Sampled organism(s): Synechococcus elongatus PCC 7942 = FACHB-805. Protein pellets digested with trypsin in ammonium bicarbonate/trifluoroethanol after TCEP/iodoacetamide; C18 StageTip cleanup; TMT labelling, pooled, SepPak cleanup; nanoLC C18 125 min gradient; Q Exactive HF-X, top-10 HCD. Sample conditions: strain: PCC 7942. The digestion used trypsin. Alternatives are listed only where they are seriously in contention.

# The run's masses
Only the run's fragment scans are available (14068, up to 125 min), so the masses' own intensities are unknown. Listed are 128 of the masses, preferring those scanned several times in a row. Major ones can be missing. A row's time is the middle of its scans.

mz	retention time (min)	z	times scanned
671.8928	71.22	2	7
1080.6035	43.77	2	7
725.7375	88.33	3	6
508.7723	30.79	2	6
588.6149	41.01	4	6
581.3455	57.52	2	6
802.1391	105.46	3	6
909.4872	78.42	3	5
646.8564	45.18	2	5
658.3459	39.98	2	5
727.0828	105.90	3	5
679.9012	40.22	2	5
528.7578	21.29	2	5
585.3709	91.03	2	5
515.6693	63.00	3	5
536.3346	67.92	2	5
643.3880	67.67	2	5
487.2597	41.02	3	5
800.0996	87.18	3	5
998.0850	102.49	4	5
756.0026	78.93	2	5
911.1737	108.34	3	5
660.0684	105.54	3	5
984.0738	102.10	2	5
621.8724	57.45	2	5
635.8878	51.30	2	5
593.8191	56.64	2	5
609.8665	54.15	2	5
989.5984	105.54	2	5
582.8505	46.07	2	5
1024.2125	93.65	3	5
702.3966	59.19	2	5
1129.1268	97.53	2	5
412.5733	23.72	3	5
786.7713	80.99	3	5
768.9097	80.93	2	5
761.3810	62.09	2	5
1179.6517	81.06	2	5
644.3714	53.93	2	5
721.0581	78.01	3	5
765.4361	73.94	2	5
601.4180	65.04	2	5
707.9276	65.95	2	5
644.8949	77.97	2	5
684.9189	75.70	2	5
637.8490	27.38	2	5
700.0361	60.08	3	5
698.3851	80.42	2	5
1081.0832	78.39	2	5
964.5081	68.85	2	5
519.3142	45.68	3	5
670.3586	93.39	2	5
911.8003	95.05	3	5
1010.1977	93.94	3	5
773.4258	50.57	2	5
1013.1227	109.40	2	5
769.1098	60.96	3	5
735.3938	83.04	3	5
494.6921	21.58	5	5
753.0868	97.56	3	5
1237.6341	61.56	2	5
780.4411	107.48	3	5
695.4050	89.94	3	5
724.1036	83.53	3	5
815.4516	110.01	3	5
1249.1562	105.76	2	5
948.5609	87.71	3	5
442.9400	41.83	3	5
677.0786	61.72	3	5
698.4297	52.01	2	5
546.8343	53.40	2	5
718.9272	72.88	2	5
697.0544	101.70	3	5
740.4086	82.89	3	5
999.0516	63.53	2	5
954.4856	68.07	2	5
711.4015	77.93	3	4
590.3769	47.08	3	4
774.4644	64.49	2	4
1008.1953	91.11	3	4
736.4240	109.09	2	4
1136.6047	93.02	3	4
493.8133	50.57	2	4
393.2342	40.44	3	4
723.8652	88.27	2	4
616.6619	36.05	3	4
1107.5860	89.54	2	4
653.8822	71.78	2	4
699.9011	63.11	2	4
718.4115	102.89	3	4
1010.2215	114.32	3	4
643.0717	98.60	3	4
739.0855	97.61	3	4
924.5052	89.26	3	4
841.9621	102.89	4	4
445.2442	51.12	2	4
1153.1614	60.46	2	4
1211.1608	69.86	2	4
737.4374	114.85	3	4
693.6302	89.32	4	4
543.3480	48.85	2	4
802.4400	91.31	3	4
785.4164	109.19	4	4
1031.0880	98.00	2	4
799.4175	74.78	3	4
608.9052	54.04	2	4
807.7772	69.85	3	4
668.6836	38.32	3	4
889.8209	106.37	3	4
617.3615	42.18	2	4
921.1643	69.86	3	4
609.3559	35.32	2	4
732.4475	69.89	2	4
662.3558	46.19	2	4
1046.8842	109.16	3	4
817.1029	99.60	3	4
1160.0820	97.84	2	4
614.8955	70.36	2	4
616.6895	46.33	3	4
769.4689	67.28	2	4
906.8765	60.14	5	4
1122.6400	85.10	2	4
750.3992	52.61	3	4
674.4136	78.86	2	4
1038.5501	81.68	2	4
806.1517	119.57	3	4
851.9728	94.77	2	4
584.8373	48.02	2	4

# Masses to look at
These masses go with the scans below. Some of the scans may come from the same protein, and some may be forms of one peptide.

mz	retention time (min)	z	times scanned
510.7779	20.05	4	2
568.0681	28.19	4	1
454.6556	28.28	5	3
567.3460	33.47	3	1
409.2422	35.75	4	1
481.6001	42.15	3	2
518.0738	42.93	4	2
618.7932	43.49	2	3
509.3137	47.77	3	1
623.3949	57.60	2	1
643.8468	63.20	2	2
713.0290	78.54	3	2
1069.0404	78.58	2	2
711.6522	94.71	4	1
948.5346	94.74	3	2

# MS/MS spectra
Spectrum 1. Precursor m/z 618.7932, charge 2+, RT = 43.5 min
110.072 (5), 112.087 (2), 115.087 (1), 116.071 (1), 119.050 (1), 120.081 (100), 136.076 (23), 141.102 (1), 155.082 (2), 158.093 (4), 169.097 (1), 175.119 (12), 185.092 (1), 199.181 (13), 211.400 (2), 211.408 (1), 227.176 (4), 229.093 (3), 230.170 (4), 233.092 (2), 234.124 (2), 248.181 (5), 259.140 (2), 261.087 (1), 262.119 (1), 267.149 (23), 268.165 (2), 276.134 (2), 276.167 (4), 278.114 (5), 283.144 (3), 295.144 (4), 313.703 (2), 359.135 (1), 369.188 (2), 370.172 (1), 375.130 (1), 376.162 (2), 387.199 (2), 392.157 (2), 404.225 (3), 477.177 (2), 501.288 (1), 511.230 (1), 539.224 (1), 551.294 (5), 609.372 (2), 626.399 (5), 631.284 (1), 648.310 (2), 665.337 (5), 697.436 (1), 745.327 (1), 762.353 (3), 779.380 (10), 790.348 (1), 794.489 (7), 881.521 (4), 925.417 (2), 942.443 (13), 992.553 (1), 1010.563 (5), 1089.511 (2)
Annotated peaks: nothing assigned
Interpretation: unidentified

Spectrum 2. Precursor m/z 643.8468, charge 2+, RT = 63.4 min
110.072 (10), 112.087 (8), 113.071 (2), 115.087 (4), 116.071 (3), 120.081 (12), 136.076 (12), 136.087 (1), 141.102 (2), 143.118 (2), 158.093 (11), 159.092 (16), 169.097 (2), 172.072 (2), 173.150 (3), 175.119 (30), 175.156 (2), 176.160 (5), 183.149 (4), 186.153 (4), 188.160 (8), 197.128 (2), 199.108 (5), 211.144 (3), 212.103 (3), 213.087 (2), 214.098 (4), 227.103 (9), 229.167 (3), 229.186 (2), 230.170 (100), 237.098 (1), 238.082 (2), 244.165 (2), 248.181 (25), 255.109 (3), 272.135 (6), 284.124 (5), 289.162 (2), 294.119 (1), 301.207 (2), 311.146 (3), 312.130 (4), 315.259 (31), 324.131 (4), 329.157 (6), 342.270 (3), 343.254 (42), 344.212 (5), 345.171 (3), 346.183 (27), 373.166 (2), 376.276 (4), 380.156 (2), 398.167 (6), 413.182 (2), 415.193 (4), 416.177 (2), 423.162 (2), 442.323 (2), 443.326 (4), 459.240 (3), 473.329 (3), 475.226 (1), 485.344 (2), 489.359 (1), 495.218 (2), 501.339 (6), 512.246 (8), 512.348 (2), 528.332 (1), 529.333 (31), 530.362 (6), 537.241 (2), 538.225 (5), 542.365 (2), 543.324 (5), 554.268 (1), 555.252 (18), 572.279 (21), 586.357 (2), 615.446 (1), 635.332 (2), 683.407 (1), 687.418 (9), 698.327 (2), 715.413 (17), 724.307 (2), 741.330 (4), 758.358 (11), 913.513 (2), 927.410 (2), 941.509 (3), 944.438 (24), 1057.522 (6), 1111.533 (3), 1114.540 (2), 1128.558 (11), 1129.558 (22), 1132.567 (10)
Annotated peaks: intact tag = 230.170, b1 = 343.254, a1 = 315.259, b2 = 529.333, y1 = 175.119, y3 = 346.183, y7 = 944.438, y5 = 572.279, y5-NH3 = 555.252, b3 = 715.413, W immonium = 159.092, y6 = 758.358, y1-NH3 = 158.093, a3 = 687.418, int(PE) = 227.103, R-NH3 immonium = 112.087, a2 = 501.339, int(PEGN) = 398.167, y2-NH3 = 272.135, y3-NH3 = 329.157, int(PEG) = 284.124, int(PE-CO) = 199.108, y6-NH3 = 741.330, int(WW-CO) = 345.171, b5 = 941.509, int(GN) = 172.072, y7-NH3 = 927.410, int(WW) = 373.166, int(WPE) = 413.182, precursor-NH3++ = 635.332, y2 = 289.162, a5 = 913.513, y4 = 475.226, y5-H2O = 554.268
Interpretation: (+229.16)-IWWPEGNR (confident)

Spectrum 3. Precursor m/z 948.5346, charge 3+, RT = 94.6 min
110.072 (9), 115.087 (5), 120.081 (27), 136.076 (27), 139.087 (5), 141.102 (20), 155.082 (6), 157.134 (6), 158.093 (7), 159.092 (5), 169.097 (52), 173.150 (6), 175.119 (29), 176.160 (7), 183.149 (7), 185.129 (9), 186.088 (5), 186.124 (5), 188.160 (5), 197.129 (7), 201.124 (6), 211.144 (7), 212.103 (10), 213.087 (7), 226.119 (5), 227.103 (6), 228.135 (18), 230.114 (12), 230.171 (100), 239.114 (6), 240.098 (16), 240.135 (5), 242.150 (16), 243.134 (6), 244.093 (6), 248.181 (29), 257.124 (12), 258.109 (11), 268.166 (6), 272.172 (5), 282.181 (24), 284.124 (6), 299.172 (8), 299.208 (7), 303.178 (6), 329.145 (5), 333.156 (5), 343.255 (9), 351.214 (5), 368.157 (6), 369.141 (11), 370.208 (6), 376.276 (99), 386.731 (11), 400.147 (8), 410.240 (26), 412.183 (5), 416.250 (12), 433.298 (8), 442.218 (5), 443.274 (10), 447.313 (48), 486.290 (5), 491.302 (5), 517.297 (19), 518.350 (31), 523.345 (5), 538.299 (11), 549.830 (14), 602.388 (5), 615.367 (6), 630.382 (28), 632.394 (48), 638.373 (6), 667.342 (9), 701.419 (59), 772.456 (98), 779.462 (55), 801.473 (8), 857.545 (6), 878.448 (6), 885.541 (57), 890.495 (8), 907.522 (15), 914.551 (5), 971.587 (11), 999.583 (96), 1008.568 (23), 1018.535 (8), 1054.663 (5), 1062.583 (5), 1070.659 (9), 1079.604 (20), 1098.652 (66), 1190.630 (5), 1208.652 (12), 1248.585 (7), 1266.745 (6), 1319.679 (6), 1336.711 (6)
Annotated peaks: intact tag = 230.171, y1 = 376.276, b5 = 772.456, b7 = 999.583, b8 = 1098.652, b4 = 701.419, b6 = 885.541, y5 = 779.462, int(PA) = 169.097, y2 = 447.313, y4 = 632.394, y3 = 518.350, b3 = 630.382, F immonium = 120.081, int(PALQ) = 410.240, int(PAL) = 282.181, y7 = 1008.568, int(PA-CO) = 141.102, y8 = 1079.604, b2 = 517.297, int(LN) = 228.135, int(LQ) = 242.150, int(QE-H2O) = 240.098, y6 = 907.522, b1 = 416.250, y9 = 1208.652, int(TQ) = 230.114, int(QQ) = 257.124, int(PALQQ) = 538.299, int(QE) = 258.109, a7 = 971.587, int(TQ-H2O) = 212.103, int(LA) = 185.129, a8 = 1070.659, int(PALQQE) = 667.342, int(ALN) = 299.172, y6-NH3 = 890.495, int(NA-CO) = 158.093, int(VP) = 197.129, b10 = 1266.745, int(LA-CO) = 157.134, int(LQQ) = 370.208, y10 = 1336.711, y4-NH3 = 615.367, a6 = 857.545, y10-NH3 = 1319.679, int(VPA) = 268.166, int(QEA) = 329.145, y8-NH3 = 1062.583, W immonium = 159.092, a3 = 602.388, y9-H2O = 1190.630, int(NA) = 186.088, int(FNA) = 333.156
Interpretation: (+229.16)-WTLAALNVPALQQEATQFNAAK(+229.16) (confident)

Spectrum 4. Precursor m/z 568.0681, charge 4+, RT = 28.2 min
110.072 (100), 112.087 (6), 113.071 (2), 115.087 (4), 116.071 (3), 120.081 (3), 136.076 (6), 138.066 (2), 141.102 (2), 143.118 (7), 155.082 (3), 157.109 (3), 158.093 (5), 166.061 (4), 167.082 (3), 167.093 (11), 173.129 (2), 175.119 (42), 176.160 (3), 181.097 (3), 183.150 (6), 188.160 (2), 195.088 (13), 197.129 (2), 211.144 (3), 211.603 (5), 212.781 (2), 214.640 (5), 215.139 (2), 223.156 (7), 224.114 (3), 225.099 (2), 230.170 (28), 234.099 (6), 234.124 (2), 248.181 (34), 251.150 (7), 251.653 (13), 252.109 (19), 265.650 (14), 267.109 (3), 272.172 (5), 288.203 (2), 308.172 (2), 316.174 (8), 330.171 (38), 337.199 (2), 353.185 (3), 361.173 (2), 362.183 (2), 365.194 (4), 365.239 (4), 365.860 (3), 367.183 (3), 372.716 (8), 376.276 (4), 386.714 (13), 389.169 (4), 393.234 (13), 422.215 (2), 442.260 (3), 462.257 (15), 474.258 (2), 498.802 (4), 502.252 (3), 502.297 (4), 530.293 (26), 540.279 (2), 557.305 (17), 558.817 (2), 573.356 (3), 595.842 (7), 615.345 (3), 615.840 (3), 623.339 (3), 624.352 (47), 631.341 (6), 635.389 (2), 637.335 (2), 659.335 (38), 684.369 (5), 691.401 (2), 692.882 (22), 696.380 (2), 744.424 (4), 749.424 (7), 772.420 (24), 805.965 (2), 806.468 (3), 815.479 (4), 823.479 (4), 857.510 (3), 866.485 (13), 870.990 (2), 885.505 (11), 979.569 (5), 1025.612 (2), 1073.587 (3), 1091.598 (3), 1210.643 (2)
Annotated peaks: H immonium = 110.072, y12++ = 624.352, y1 = 175.119, b3 = 659.335, b3++ = 330.171, intact tag = 230.170, b2 = 530.293, b4 = 772.420, y13++ = 692.882, int(HGG) = 252.109, y5 = 557.305, y13+++ = 462.257, b2++ = 265.650, b4++ = 386.714, y8-NH3 = 866.485, int(HG) = 195.088, b1 = 393.234, b5 = 885.505, int(HG-CO) = 167.093, y14++ = 749.424, y11++ = 595.842, int(LH-CO) = 223.156, int(LH) = 251.150, R-NH3 immonium = 112.087, Y immonium = 136.076, a3 = 631.341, y9-NH3 = 979.569, y1-NH3 = 158.093, y13-NH3++ = 684.369, a4 = 744.424, a1 = 365.239, a2 = 502.297, y9++ = 498.802, int(LHGG) = 365.194, int(HGGH) = 389.169, a5 = 857.510, y12-NH3++ = 615.840, y15++ iso1 = 806.468, int(PG) = 155.082, y8++ = 442.260, y1-H2O = 157.109, y12-H2O++ = 615.345, int(HE) = 267.109, y6-NH3 = 696.380, b9++ = 637.335, y15++ = 805.965, y5-NH3 = 540.279, int(LHG) = 308.172, y10-NH3++ = 558.817
Interpretation: (+229.16)-YHELLHGGHIGLRPGVER (confident)

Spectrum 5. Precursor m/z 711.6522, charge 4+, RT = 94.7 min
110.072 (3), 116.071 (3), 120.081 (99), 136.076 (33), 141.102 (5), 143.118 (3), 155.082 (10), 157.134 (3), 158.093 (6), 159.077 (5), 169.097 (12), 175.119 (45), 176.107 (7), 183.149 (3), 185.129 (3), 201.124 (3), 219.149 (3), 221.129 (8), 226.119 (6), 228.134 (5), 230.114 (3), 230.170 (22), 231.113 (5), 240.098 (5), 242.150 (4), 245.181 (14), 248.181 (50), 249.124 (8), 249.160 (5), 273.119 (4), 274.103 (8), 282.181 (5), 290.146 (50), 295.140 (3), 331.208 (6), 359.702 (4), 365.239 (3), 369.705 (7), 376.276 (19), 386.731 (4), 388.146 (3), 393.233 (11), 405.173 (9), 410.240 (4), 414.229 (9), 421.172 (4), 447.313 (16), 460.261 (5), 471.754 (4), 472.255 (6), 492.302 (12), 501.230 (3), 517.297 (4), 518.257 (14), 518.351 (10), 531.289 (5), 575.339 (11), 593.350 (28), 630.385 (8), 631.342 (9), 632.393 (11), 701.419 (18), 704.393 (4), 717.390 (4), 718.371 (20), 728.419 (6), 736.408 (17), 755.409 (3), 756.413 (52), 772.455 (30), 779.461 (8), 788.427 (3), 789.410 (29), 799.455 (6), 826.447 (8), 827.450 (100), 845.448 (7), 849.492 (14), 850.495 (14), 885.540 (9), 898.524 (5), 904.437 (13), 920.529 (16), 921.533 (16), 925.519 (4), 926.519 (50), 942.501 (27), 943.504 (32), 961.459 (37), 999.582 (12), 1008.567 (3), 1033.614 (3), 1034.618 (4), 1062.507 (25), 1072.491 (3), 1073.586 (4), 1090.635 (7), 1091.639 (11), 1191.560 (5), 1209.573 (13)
The same neutral mass as scan 3, at another charge and at about the same time. Recurring here: that scan's b6, b7, y1, y2, y3, y4, y5 and y7.
Annotated peaks: F immonium = 120.081, b5 = 772.455, intact tag = 230.170, y1 = 376.276, b4 = 701.419, y2 = 447.313, b7 = 999.582, y4 = 632.393, y3 = 518.351, b6 = 885.540, b3 = 630.385, y5 = 779.461, b2 = 517.297, y7 = 1008.567
Interpretation: (+229.16)-WTLAALNVPALQQEATQFNAAK(+229.16) (confident)
Further peaks fit a co-eluting peptide: (+229.16)-YVTYAVFTGDASILDDR, charge 3, m/z 712.37; its peaks: y1 = 175.119, y2 = 290.146, y3 = 405.173, b2 = 492.302, y4 = 518.257, b3 = 593.350, y5 = 631.342, y6 = 718.371, b4 = 756.413, y7 = 789.410, b5 = 827.450, y8 = 904.437, b6 = 926.519, y9 = 961.459, y10 = 1062.507, b7 = 1073.586, y11 = 1209.573

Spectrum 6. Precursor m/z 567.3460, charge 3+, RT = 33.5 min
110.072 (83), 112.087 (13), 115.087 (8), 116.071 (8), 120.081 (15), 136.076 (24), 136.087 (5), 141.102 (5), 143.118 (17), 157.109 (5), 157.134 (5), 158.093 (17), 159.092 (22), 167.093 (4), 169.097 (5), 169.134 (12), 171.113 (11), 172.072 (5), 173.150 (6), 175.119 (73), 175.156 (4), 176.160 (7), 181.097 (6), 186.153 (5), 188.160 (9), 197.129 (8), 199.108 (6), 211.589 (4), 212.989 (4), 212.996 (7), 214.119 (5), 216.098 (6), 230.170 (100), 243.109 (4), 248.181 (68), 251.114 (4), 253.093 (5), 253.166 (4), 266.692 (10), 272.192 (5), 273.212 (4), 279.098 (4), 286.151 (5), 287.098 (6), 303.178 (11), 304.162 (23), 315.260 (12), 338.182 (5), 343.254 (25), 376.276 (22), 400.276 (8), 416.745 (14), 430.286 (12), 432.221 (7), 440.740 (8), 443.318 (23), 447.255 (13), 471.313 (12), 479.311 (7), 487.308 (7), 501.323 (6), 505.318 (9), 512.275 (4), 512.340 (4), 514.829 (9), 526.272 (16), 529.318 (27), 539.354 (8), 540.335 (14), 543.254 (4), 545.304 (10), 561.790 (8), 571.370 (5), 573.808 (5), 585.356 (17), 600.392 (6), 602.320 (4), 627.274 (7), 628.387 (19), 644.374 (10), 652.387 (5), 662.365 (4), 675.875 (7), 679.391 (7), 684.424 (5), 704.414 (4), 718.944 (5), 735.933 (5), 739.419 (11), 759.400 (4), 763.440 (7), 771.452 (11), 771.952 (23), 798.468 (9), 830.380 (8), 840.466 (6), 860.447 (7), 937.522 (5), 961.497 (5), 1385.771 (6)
Annotated peaks: intact tag = 230.170, y1 = 175.119, b1 = 343.254, a2 = 443.318, y1-NH3 = 158.093, b3 = 585.356, R-NH3 immonium = 112.087, b2 = 471.313, a1 = 315.260, y2++ = 266.692, b5 = 798.468, y9++ = 679.391, b4 = 684.424, y1-H2O = 157.109
Interpretation: (+229.16)-LQNVNLQEK(+229.16)R (confident)

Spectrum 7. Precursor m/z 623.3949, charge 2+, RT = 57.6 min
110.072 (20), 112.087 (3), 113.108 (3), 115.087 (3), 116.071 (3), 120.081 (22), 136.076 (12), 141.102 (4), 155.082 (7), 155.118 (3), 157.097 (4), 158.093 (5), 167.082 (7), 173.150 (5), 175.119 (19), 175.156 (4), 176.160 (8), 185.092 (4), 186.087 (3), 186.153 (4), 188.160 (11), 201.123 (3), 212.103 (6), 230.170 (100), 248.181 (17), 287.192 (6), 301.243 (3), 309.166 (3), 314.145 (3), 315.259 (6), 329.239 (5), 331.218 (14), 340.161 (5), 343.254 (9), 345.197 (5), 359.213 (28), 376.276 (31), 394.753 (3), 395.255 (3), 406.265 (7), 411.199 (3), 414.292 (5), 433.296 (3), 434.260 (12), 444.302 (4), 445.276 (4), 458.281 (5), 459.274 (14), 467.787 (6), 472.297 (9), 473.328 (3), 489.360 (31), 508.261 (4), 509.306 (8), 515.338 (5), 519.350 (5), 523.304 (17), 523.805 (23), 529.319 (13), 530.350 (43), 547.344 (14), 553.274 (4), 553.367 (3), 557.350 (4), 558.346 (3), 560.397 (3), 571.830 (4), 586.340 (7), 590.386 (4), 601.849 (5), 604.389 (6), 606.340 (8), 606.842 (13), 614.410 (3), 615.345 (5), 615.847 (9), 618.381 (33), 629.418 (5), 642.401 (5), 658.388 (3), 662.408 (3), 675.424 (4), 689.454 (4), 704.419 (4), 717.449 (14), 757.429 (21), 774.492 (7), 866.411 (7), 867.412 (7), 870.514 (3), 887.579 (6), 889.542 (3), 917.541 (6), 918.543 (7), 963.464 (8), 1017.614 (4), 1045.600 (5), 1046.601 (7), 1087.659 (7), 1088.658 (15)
Annotated peaks: intact tag = 230.170, y1 = 376.276, y2 = 489.360, b1 = 359.213, b5 = 757.429, a1 = 331.218, b3 = 529.319, b2 = 472.297, y5 = 774.492, y3 = 604.389, y6 = 887.579, b4 = 642.401, a2 = 444.302, a4 = 614.410, b6 = 870.514
Interpretation: (+229.16)-ELGIDLK(+229.16) (confident)

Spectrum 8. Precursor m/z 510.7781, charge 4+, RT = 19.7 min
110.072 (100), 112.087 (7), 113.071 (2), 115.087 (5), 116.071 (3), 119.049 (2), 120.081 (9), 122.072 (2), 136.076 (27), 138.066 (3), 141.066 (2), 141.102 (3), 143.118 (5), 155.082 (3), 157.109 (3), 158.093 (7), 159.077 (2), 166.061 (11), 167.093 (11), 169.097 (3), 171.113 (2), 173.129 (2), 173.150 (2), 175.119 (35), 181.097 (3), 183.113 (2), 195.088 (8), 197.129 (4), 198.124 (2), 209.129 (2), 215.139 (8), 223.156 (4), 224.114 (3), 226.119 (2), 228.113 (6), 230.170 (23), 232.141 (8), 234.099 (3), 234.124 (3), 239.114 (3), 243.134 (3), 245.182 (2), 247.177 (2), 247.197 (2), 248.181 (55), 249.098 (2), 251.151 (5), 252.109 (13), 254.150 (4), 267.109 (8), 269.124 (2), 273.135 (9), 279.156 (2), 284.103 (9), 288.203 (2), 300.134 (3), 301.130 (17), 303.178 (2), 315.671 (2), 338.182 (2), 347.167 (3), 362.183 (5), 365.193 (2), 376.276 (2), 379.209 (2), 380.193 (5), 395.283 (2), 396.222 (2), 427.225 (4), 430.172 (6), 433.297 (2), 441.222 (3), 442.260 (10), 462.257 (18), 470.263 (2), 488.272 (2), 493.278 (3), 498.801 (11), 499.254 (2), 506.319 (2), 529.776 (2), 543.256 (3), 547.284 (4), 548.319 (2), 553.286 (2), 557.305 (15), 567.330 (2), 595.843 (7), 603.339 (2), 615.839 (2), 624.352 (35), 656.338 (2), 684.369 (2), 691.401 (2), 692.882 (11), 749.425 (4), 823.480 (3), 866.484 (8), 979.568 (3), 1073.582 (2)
Compared with scan 4, the neutral mass is about 229.16 Da lighter. Shared peaks include that scan's y5, y8++, y9++, y11++, y12++, y13++, y13+++ and y14++. Moved by the same mass: that scan's b2 to 301.130, b3 to 430.172, b4 to 543.256, b5 to 656.338.
Annotated peaks: H immonium = 110.072, y1 = 175.119, y12++ = 624.352, Y immonium = 136.076, y13+++ = 462.257, b2 = 301.130, y5 = 557.305, int(HGG) = 252.109, y9++ = 498.801, y13++ = 692.882, int(HG-CO) = 167.093, y8++ = 442.260, a2 = 273.135, int(HE) = 267.109, y8-NH3 = 866.484, int(EL-CO) = 215.139, int(HG) = 195.088, y1-NH3 = 158.093, y11++ = 595.843, R-NH3 immonium = 112.087, b3 = 430.172, int(HEL) = 380.193, int(IG-CO) = 143.118, int(HEL-H2O) = 362.183, int(LH) = 251.151, int(PGV) = 254.150, y14++ = 749.425, int(LH-CO) = 223.156, int(HE-CO) = 239.114, int(EL) = 243.134, y9-NH3 = 979.568, b4 = 543.256, int(PG) = 155.082, y1-H2O = 157.109, int(HELL) = 493.278, int(HE-H2O) = 249.098, b5 = 656.338, y13-NH3++ = 684.369, int(LHGG) = 365.193, y10++ = 567.330, y5++ = 279.156, int(IG) = 171.113, y12-NH3++ = 615.839
Interpretation: YHELLHGGHIGLRPGVER (confident)

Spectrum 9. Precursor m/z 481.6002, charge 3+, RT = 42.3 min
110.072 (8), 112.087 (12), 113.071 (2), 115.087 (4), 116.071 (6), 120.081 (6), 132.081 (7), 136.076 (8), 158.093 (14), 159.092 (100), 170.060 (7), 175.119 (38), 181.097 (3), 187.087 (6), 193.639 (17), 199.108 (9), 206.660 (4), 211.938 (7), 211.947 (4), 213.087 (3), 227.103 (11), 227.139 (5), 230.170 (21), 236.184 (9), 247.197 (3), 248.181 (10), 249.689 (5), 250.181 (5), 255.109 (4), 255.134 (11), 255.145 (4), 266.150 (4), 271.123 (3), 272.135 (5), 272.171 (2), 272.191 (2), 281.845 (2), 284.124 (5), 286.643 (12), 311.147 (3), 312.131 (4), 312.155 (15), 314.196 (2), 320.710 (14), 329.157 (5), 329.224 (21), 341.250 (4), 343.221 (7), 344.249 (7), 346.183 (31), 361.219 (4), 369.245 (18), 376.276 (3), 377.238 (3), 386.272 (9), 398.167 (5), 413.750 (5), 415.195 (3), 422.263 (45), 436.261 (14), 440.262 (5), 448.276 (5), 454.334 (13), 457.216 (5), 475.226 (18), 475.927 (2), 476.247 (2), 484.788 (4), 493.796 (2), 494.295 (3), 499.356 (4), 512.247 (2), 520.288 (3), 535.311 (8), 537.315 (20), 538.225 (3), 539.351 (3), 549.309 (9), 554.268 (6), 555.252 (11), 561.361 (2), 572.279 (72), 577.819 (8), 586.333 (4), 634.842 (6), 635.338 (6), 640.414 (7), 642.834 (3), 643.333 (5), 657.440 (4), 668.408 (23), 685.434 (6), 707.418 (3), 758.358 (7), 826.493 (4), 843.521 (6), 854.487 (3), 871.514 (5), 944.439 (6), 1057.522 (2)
Compared with scan 2, the neutral mass is about 156.10 Da heavier. Recurring here: that scan's y1, y3, y4, y5, y6 and y7. Moved by the same mass: that scan's b1 to 499.356 (b2 here), b2 to 685.434 (b3 here), b3 to 871.514 (b4 here).
Annotated peaks: W immonium = 159.092, y5 = 572.279, y1 = 175.119, y3 = 346.183, b3-NH3 = 668.408, intact tag = 230.170, y4 = 475.226, b1++ = 193.639, b4++ = 436.261, y1-NH3 = 158.093, y5++ = 286.643, R-NH3 immonium = 112.087, y5-NH3 = 555.252, int(PE) = 227.103, int(PE-CO) = 199.108, b6++ = 549.309, b1 = 386.272, b7++ = 577.819, b3++ = 343.221, y6 = 758.358, b3 = 685.434, b8++ iso1 = 635.338, a4 = 843.521, y5-H2O = 554.268, b8++ = 634.842, y7 = 944.439, y2-NH3 = 272.135, int(PEG) = 284.124, b2++ = 250.181, y3-NH3 = 329.157, b4 = 871.514, int(PEGN) = 398.167, y4-H2O = 457.216, b2 = 499.356, b5++ = 484.788, a3 = 657.440, b4-NH3 = 854.487, precursor-NH3+++ = 475.927, y8 = 1057.522
Interpretation: (+229.16)-RIWWPEGNR (confident)

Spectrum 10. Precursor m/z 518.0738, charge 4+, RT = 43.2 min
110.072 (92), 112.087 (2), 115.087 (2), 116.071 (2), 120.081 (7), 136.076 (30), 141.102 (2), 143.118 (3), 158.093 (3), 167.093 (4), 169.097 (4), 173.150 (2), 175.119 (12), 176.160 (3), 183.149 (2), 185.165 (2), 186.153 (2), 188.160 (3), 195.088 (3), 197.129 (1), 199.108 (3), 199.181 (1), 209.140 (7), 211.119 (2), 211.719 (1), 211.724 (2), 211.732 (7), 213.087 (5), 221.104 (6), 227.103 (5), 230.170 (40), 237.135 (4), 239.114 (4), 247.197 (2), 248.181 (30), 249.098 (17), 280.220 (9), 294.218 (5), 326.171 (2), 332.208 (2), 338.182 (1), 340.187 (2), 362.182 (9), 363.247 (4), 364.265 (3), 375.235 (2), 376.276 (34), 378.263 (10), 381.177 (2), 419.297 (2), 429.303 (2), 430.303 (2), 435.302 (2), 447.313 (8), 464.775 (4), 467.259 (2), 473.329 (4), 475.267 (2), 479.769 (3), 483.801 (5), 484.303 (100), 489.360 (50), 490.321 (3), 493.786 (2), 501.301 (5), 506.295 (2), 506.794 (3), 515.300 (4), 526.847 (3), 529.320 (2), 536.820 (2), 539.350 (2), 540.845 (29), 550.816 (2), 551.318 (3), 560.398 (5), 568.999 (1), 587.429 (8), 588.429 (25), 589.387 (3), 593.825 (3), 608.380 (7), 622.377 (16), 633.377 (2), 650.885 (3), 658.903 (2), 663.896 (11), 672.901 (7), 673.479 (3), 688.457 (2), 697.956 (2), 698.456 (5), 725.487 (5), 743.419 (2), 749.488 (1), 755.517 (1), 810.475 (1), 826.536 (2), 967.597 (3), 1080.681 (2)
Annotated peaks: b5++ = 484.303, H immonium = 110.072, y2 = 489.360, intact tag = 230.170, y1 = 376.276, Y immonium = 136.076, b6++ = 540.845, y3 = 588.429, b7++ = 622.377, b8-H2O++ = 663.896, b3++ = 378.263, b1 = 587.429, b8++ = 672.901, int(HV-CO) = 209.140, int(TH-H2O) = 221.104, y4 = 725.487, b1++ = 294.218, int(PD) = 213.087, int(HV) = 237.135, int(PA) = 169.097, int(TH) = 239.114, y4++ = 363.247, b5 = 967.597, b6 = 1080.681, int(PDI) = 326.171, int(TH-CO) = 211.119, y5 = 826.536, int(PAPD) = 381.177, int(PA-CO) = 141.102, b3 = 755.517, int(THV) = 338.182
Interpretation: (+229.16)-K(+229.16)PAPDIYTHVLK(+229.16) (confident)

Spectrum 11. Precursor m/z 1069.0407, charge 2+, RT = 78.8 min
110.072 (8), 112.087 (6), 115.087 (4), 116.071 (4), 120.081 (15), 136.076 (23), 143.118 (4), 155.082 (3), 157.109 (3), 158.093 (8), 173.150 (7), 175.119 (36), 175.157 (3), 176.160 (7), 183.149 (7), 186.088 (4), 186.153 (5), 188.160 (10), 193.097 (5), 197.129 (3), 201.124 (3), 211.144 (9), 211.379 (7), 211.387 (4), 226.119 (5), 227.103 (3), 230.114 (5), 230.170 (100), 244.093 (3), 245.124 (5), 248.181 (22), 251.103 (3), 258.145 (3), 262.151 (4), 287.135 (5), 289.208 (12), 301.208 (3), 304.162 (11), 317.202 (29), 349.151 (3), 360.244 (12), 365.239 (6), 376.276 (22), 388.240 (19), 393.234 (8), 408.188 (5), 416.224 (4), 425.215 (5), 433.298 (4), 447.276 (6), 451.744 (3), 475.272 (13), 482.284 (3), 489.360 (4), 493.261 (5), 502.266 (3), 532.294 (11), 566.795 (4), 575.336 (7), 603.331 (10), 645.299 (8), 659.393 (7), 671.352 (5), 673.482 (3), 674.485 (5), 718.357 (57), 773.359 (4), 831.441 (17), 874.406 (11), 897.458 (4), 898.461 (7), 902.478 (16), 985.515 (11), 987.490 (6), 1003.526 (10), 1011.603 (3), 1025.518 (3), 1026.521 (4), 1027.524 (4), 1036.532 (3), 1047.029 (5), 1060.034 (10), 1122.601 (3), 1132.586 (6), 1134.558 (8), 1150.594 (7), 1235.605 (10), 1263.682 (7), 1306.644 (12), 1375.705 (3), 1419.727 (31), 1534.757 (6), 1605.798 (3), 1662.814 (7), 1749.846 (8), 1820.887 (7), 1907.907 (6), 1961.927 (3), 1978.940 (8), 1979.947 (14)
Annotated peaks: intact tag = 230.170, b6 = 718.357, y1 = 175.119, y12 = 1419.727, b1 = 317.202, Y immonium = 136.076, b2 = 388.240, b7 = 831.441, b8 = 902.478, F immonium = 120.081, b3 = 475.272, a2 = 360.244, a1 = 289.208, y11 = 1306.644, y7 = 874.406, b4 = 532.294, b9-H2O = 985.515, b9 = 1003.526, y10 = 1235.605, precursor-H2O++ = 1060.034, b5 = 603.331, y16 = 1749.846, y5 = 645.299, y9 = 1134.558, y1-NH3 = 158.093, y15 = 1662.814, b10 = 1150.594, a5 = 575.336, y17 = 1820.887, b11 = 1263.682, y8 = 987.490, y13 = 1534.757, R-NH3 immonium = 112.087, a3 = 447.276, b10-H2O = 1132.586, y2-NH3 = 245.124, y3-NH3 = 408.188, int(TQG) = 287.135, int(TQ) = 230.114, y3 = 425.215, y6 = 773.359, y2 = 262.151, int(QG) = 186.088, y14 = 1605.798, a10 = 1122.601, int(QGY) = 349.151, y1-H2O = 157.109, int(GAD) = 244.093, int(YS) = 251.103
Interpretation: (+229.16)-SASGADLATFITQGYYSR (confident)

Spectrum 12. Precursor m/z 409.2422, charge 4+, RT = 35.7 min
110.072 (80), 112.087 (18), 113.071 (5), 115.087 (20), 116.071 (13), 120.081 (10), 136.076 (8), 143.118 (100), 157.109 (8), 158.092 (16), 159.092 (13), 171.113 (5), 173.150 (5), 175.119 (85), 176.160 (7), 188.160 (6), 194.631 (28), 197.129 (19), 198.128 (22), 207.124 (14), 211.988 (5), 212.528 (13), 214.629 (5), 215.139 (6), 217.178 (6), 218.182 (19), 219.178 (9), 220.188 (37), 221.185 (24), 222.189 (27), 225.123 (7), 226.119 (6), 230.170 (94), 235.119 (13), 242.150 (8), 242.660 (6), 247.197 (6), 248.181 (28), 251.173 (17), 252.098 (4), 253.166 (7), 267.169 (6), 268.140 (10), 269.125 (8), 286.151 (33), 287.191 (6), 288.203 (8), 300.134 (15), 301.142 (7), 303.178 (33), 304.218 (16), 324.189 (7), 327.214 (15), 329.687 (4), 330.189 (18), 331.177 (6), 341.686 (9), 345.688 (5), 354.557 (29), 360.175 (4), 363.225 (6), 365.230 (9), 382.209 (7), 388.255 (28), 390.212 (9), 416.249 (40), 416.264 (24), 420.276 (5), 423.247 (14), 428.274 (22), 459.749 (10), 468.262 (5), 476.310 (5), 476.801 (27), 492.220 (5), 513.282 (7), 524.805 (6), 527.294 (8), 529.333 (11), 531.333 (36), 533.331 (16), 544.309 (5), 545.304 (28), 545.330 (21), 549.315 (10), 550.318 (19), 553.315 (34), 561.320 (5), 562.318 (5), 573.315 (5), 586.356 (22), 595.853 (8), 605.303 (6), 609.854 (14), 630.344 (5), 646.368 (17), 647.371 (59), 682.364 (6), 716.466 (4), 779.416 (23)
Annotated peaks: intact tag = 230.170, y1 = 175.119, H immonium = 110.072, b1 = 416.249, y9++ = 553.315, y2-NH3 = 286.151, y2 = 303.178, y4 = 545.304, a1 = 388.255, b6++ = 476.801, y3 = 416.264, y6 = 779.416, b3 = 586.356, b5++ = 428.274, b7++ = 545.330, R-NH3 immonium = 112.087, y1-NH3 = 158.092, int(GIR) = 327.214, b8++ = 609.854, W immonium = 159.092, b2 = 529.333, y7-NH3++ = 459.749, y6++ = 390.212, y5++ = 341.686, y4-H2O = 527.294, y1-H2O = 157.109, y8++ = 524.805, y5 = 682.364, int(PHELQ) = 605.303, y7++ = 468.262, y9-H2O++ = 544.309
Interpretation: (+229.16)-WLGIRPHELQR (confident)

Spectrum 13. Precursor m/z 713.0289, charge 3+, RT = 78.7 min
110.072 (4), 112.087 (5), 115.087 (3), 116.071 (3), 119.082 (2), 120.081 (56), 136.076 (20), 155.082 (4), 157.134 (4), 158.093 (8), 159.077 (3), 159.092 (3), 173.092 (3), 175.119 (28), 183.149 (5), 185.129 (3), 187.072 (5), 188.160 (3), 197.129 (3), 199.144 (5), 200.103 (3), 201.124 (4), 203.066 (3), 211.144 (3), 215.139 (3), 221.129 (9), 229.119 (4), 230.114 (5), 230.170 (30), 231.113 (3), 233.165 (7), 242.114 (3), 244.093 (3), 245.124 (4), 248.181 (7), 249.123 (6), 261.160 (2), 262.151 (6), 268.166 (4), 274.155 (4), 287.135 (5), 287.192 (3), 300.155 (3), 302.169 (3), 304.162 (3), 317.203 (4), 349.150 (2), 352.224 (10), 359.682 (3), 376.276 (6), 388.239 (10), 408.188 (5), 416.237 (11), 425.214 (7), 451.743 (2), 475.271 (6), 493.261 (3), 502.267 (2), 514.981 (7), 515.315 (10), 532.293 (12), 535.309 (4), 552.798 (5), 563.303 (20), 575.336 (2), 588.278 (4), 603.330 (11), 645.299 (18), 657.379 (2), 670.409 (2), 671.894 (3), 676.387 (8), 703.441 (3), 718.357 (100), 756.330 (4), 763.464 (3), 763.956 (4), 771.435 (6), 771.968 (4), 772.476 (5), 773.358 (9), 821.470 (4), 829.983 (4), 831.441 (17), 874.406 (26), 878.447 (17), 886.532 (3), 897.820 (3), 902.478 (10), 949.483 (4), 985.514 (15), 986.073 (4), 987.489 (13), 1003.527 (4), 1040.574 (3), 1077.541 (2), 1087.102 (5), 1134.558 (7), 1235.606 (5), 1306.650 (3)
Same neutral mass as scan 11, in a different charge state and at about the same time. Shared peaks include scan 11's y3, y5, y6, y7, y8, y9, y10 and y11.
Annotated peaks: b6 = 718.357, F immonium = 120.081, intact tag = 230.170, y1 = 175.119, y7 = 874.406, Y immonium = 136.076, y5 = 645.299, b7 = 831.441, b9-H2O = 985.514, y8 = 987.489, b4 = 532.293, b5 = 603.330, b8 = 902.478, b2 = 388.239, y6 = 773.358, int(TF-CO) = 221.129, y1-NH3 = 158.093, int(FI-CO) = 233.165, y9 = 1134.558, y3 = 425.214, int(TF) = 249.123, b3 = 475.271, y2 = 262.151, int(AD) = 187.072, R-NH3 immonium = 112.087, int(TQ) = 230.114, y10 = 1235.606, int(TQG) = 287.135, y3-NH3 = 408.188, y2-NH3 = 245.124, int(AT-H2O) = 155.082, y4 = 588.278, int(DL-CO) = 201.124, b9 = 1003.527, int(LA-CO) = 157.134, int(DL) = 229.119, y6-NH3 = 756.330, b1 = 317.203, y11 = 1306.650, int(ADL) = 300.155, int(AT) = 173.092, int(IT-H2O) = 197.129, int(IT) = 215.139, int(GAD) = 244.093, int(AS) = 159.077, int(TF-H2O) = 231.113, int(LA) = 185.129, a5 = 575.336, int(QGY) = 349.150, int(FI) = 261.160
Interpretation: (+229.16)-SASGADLATFITQGYYSR (confident)

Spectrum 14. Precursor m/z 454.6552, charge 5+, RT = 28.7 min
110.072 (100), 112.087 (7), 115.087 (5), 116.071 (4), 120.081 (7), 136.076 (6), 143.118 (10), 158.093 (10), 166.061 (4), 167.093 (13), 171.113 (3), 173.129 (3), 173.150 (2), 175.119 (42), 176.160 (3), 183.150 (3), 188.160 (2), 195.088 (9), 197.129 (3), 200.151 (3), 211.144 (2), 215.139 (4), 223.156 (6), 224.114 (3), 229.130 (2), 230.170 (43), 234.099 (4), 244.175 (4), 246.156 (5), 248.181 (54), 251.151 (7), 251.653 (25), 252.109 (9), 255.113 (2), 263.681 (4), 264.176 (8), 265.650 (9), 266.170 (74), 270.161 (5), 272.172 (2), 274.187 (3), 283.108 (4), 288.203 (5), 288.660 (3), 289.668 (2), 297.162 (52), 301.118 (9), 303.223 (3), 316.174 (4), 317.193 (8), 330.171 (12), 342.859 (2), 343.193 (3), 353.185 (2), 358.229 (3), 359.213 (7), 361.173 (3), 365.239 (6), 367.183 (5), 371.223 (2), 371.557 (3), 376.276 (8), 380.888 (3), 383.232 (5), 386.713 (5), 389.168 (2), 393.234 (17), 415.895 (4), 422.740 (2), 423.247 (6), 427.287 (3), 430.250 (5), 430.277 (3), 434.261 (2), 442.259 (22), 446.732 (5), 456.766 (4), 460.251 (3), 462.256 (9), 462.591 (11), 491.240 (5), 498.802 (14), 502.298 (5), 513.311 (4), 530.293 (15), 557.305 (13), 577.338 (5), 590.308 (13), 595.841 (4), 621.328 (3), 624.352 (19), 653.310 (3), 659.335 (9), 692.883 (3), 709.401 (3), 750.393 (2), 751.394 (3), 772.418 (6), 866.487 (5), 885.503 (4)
Same neutral mass as scan 4, in a different charge state and at about the same time. Recurring here: that scan's y1, y5, y8++, y9++, y11++, y12++, y13++ and y13+++.
Annotated peaks: H immonium = 110.072, intact tag = 230.170, y1 = 175.119, y8++ = 442.259, y12++ = 624.352, b1 = 393.234, b2 = 530.293, y9++ = 498.802, y5 = 557.305, b3++ = 330.171, y13+++ iso1 = 462.591, y1-NH3 = 158.093, b3 = 659.335, b2++ = 265.650, int(HGG) = 252.109, y13+++ = 462.256, R-NH3 immonium = 112.087, a1 = 365.239, Y immonium = 136.076, b4 = 772.418, y8-NH3 = 866.487, b4++ = 386.713, a2 = 502.298, b5 = 885.503, y11++ = 595.841, y13++ = 692.883, y4 = 460.251, int(HGGH) = 389.168
Interpretation: (+229.16)-YHELLHGGHIGLRPGVER (confident)

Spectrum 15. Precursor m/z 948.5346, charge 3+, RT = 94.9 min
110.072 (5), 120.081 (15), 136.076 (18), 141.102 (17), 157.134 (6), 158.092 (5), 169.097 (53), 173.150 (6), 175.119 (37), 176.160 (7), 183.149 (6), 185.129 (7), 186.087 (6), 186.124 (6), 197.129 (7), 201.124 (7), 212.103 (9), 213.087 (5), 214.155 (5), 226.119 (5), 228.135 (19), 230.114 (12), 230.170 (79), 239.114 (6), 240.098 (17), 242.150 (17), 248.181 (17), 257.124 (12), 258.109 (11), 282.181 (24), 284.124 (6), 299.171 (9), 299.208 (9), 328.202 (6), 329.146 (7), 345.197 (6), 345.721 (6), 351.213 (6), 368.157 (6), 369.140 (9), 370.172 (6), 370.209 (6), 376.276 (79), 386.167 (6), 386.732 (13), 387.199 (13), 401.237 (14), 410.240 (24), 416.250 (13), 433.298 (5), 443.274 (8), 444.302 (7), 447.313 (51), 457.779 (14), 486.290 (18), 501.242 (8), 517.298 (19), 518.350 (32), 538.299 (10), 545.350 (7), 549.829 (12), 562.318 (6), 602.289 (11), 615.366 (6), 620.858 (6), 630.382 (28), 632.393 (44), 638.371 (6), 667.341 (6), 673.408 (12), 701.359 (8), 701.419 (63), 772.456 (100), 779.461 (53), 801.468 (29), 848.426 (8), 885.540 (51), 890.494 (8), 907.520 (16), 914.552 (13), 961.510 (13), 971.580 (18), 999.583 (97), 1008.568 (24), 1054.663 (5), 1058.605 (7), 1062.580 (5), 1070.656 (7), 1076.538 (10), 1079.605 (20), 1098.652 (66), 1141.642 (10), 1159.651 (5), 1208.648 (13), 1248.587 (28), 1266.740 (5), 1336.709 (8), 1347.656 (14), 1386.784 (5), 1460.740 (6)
Same precursor as scan 3 and at about the same time. Shared peaks include that scan's y3, y4, y5, y6, y7, y8, y9 and y10.
Annotated peaks: b5 = 772.456, b7 = 999.583, intact tag = 230.170, y1 = 376.276, b8 = 1098.652, b4 = 701.419, y5 = 779.461, int(PA) = 169.097, y2 = 447.313, b6 = 885.540, y4 = 632.393, y3 = 518.350, b3 = 630.382, int(PALQ) = 410.240, int(PAL) = 282.181, y7 = 1008.568, y8 = 1079.605, int(LN) = 228.135, b2 = 517.298, int(QE-H2O) = 240.098, int(LQ) = 242.150, int(PA-CO) = 141.102, y6 = 907.520, F immonium = 120.081, y9 = 1208.648, b1 = 416.250, int(TQ) = 230.114, int(QQ) = 257.124, int(QE) = 258.109, int(PALQQ) = 538.299, int(ALN) = 299.171, int(TQ-H2O) = 212.103, y10 = 1336.709, y6-NH3 = 890.494, a8 = 1070.656, int(QEA) = 329.146, int(VP) = 197.129, int(LA) = 185.129, int(PALQQE) = 667.341, int(QQE-H2O) = 368.157, int(LQQ) = 370.209, int(QQE) = 386.167, y4-NH3 = 615.366, int(NA) = 186.087, int(LA-CO) = 157.134, int(LQ-CO) = 214.155, b10 = 1266.740, int(NA-CO) = 158.092, y8-NH3 = 1062.580
Interpretation: (+229.16)-WTLAALNVPALQQEATQFNAAK(+229.16) (confident)
Further peaks fit a co-eluting peptide: (+229.16)-TLTQQLGSTVQLVGDDLFVTNPDR, charge 3, m/z 949.51; its peaks: y1 = 175.119, y3 = 387.199, b2 = 444.302, y4 = 501.242, b3 = 545.350, y5 = 602.289, b4 = 673.408, y6 = 701.359, b5 = 801.468, y7 = 848.426, b6 = 914.552, y8 = 961.510, b8 = 1058.605, y9 = 1076.538, b9 = 1159.651, y11 = 1248.587, y12 = 1347.656, b11 = 1386.784, y13 = 1460.740

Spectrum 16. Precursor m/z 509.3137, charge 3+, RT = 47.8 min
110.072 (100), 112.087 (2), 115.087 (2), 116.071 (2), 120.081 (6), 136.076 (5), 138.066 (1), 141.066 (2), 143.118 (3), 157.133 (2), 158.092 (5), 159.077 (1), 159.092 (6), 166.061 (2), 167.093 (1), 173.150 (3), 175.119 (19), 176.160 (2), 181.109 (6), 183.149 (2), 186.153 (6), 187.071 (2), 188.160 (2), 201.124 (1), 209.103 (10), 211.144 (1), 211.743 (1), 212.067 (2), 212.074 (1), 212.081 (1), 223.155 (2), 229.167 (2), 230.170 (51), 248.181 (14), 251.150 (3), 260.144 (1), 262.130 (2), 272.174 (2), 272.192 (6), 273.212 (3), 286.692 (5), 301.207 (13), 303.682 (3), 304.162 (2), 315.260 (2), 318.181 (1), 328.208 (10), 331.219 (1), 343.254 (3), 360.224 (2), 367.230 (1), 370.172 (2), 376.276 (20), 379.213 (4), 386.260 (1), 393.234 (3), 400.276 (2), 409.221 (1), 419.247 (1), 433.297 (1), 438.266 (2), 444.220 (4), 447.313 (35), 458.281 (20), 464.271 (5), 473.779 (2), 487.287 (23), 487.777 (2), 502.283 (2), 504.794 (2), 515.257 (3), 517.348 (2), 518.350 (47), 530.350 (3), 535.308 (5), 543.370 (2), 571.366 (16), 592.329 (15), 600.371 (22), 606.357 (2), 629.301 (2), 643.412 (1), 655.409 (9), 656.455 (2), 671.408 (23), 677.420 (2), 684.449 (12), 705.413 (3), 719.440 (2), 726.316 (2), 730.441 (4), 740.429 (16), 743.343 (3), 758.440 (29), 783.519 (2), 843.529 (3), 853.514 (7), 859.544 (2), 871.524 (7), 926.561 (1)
Annotated peaks: H immonium = 110.072, intact tag = 230.170, y3 = 518.350, y2 = 447.313, b5 = 758.440, b4 = 671.408, b2 = 487.287, b3 = 600.371, y1 = 376.276, b5-H2O = 740.429, b1 = 301.207, y4++ = 328.208, int(HA) = 209.103, y4 = 655.409, b6-H2O = 853.514, b6 = 871.524, W immonium = 159.092, int(HA-CO) = 181.109, a5 = 730.441, a6 = 843.529, a1 = 273.212, int(LH) = 251.150, b7++ = 504.794, int(AS-H2O) = 141.066, int(LH-CO) = 223.155, int(ASLH) = 409.221, y7 = 926.561, a4 = 643.412, int(SL) = 201.124, int(AS) = 159.077
Interpretation: (+229.16)-AWIASLHAAK(+229.16) (confident)

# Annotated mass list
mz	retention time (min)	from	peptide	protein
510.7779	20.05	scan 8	YHELLHGGHIGLRPGVER	HAD-superfamily hydrolase subfamily IA, variant 3 (Q31M04)
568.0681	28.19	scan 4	(+229.16)-YHELLHGGHIGLRPGVER	HAD-superfamily hydrolase subfamily IA, variant 3 (Q31M04)
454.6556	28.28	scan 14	(+229.16)-YHELLHGGHIGLRPGVER	HAD-superfamily hydrolase subfamily IA, variant 3 (Q31M04)
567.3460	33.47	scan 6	(+229.16)-LQNVNLQEK(+229.16)R	rpmB
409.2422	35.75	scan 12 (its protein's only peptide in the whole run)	(+229.16)-WLGIRPHELQR	VTT domain-containing protein (Q31QL8) (rests on one peptide)
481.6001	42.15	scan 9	(+229.16)-RIWWPEGNR	rpmB
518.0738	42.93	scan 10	(+229.16)-K(+229.16)PAPDIYTHVLK(+229.16)	HAD-superfamily hydrolase subfamily IA, variant 3 (Q31M04)
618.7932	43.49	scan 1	unknown	-
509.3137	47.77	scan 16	(+229.16)-AWIASLHAAK(+229.16)	HAD-superfamily hydrolase subfamily IA, variant 3 (Q31M04)
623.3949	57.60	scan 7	(+229.16)-ELGIDLK(+229.16)	rpmB
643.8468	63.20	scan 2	(+229.16)-IWWPEGNR	rpmB
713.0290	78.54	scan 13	(+229.16)-SASGADLATFITQGYYSR	HAD-superfamily hydrolase subfamily IA, variant 3 (Q31M04)
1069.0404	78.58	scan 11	(+229.16)-SASGADLATFITQGYYSR	HAD-superfamily hydrolase subfamily IA, variant 3 (Q31M04)
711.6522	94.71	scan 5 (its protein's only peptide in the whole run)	(+229.16)-WTLAALNVPALQQEATQFNAAK(+229.16)	Uncharacterized protein SED0024 (Q79PG5) (rests on one peptide)
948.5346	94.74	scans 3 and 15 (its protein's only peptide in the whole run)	(+229.16)-WTLAALNVPALQQEATQFNAAK(+229.16)	Uncharacterized protein SED0024 (Q79PG5) (rests on one peptide)

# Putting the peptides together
- Scans 2, 6, 7 and 9: 4 peptides of Large ribosomal subunit protein bL28 (rpmB, Q31S95). These scans cover residues 28-45 and 70-76 of its 78 residues.
- Scans 4, 8, 10, 11, 13, 14 and 16: 4 peptides of HAD-superfamily hydrolase subfamily IA, variant 3 (Synpcc7942_1885, Q31M04). These scans cover residues 77-86, 90-107, 159-170 and 191-208 of its 255 residues.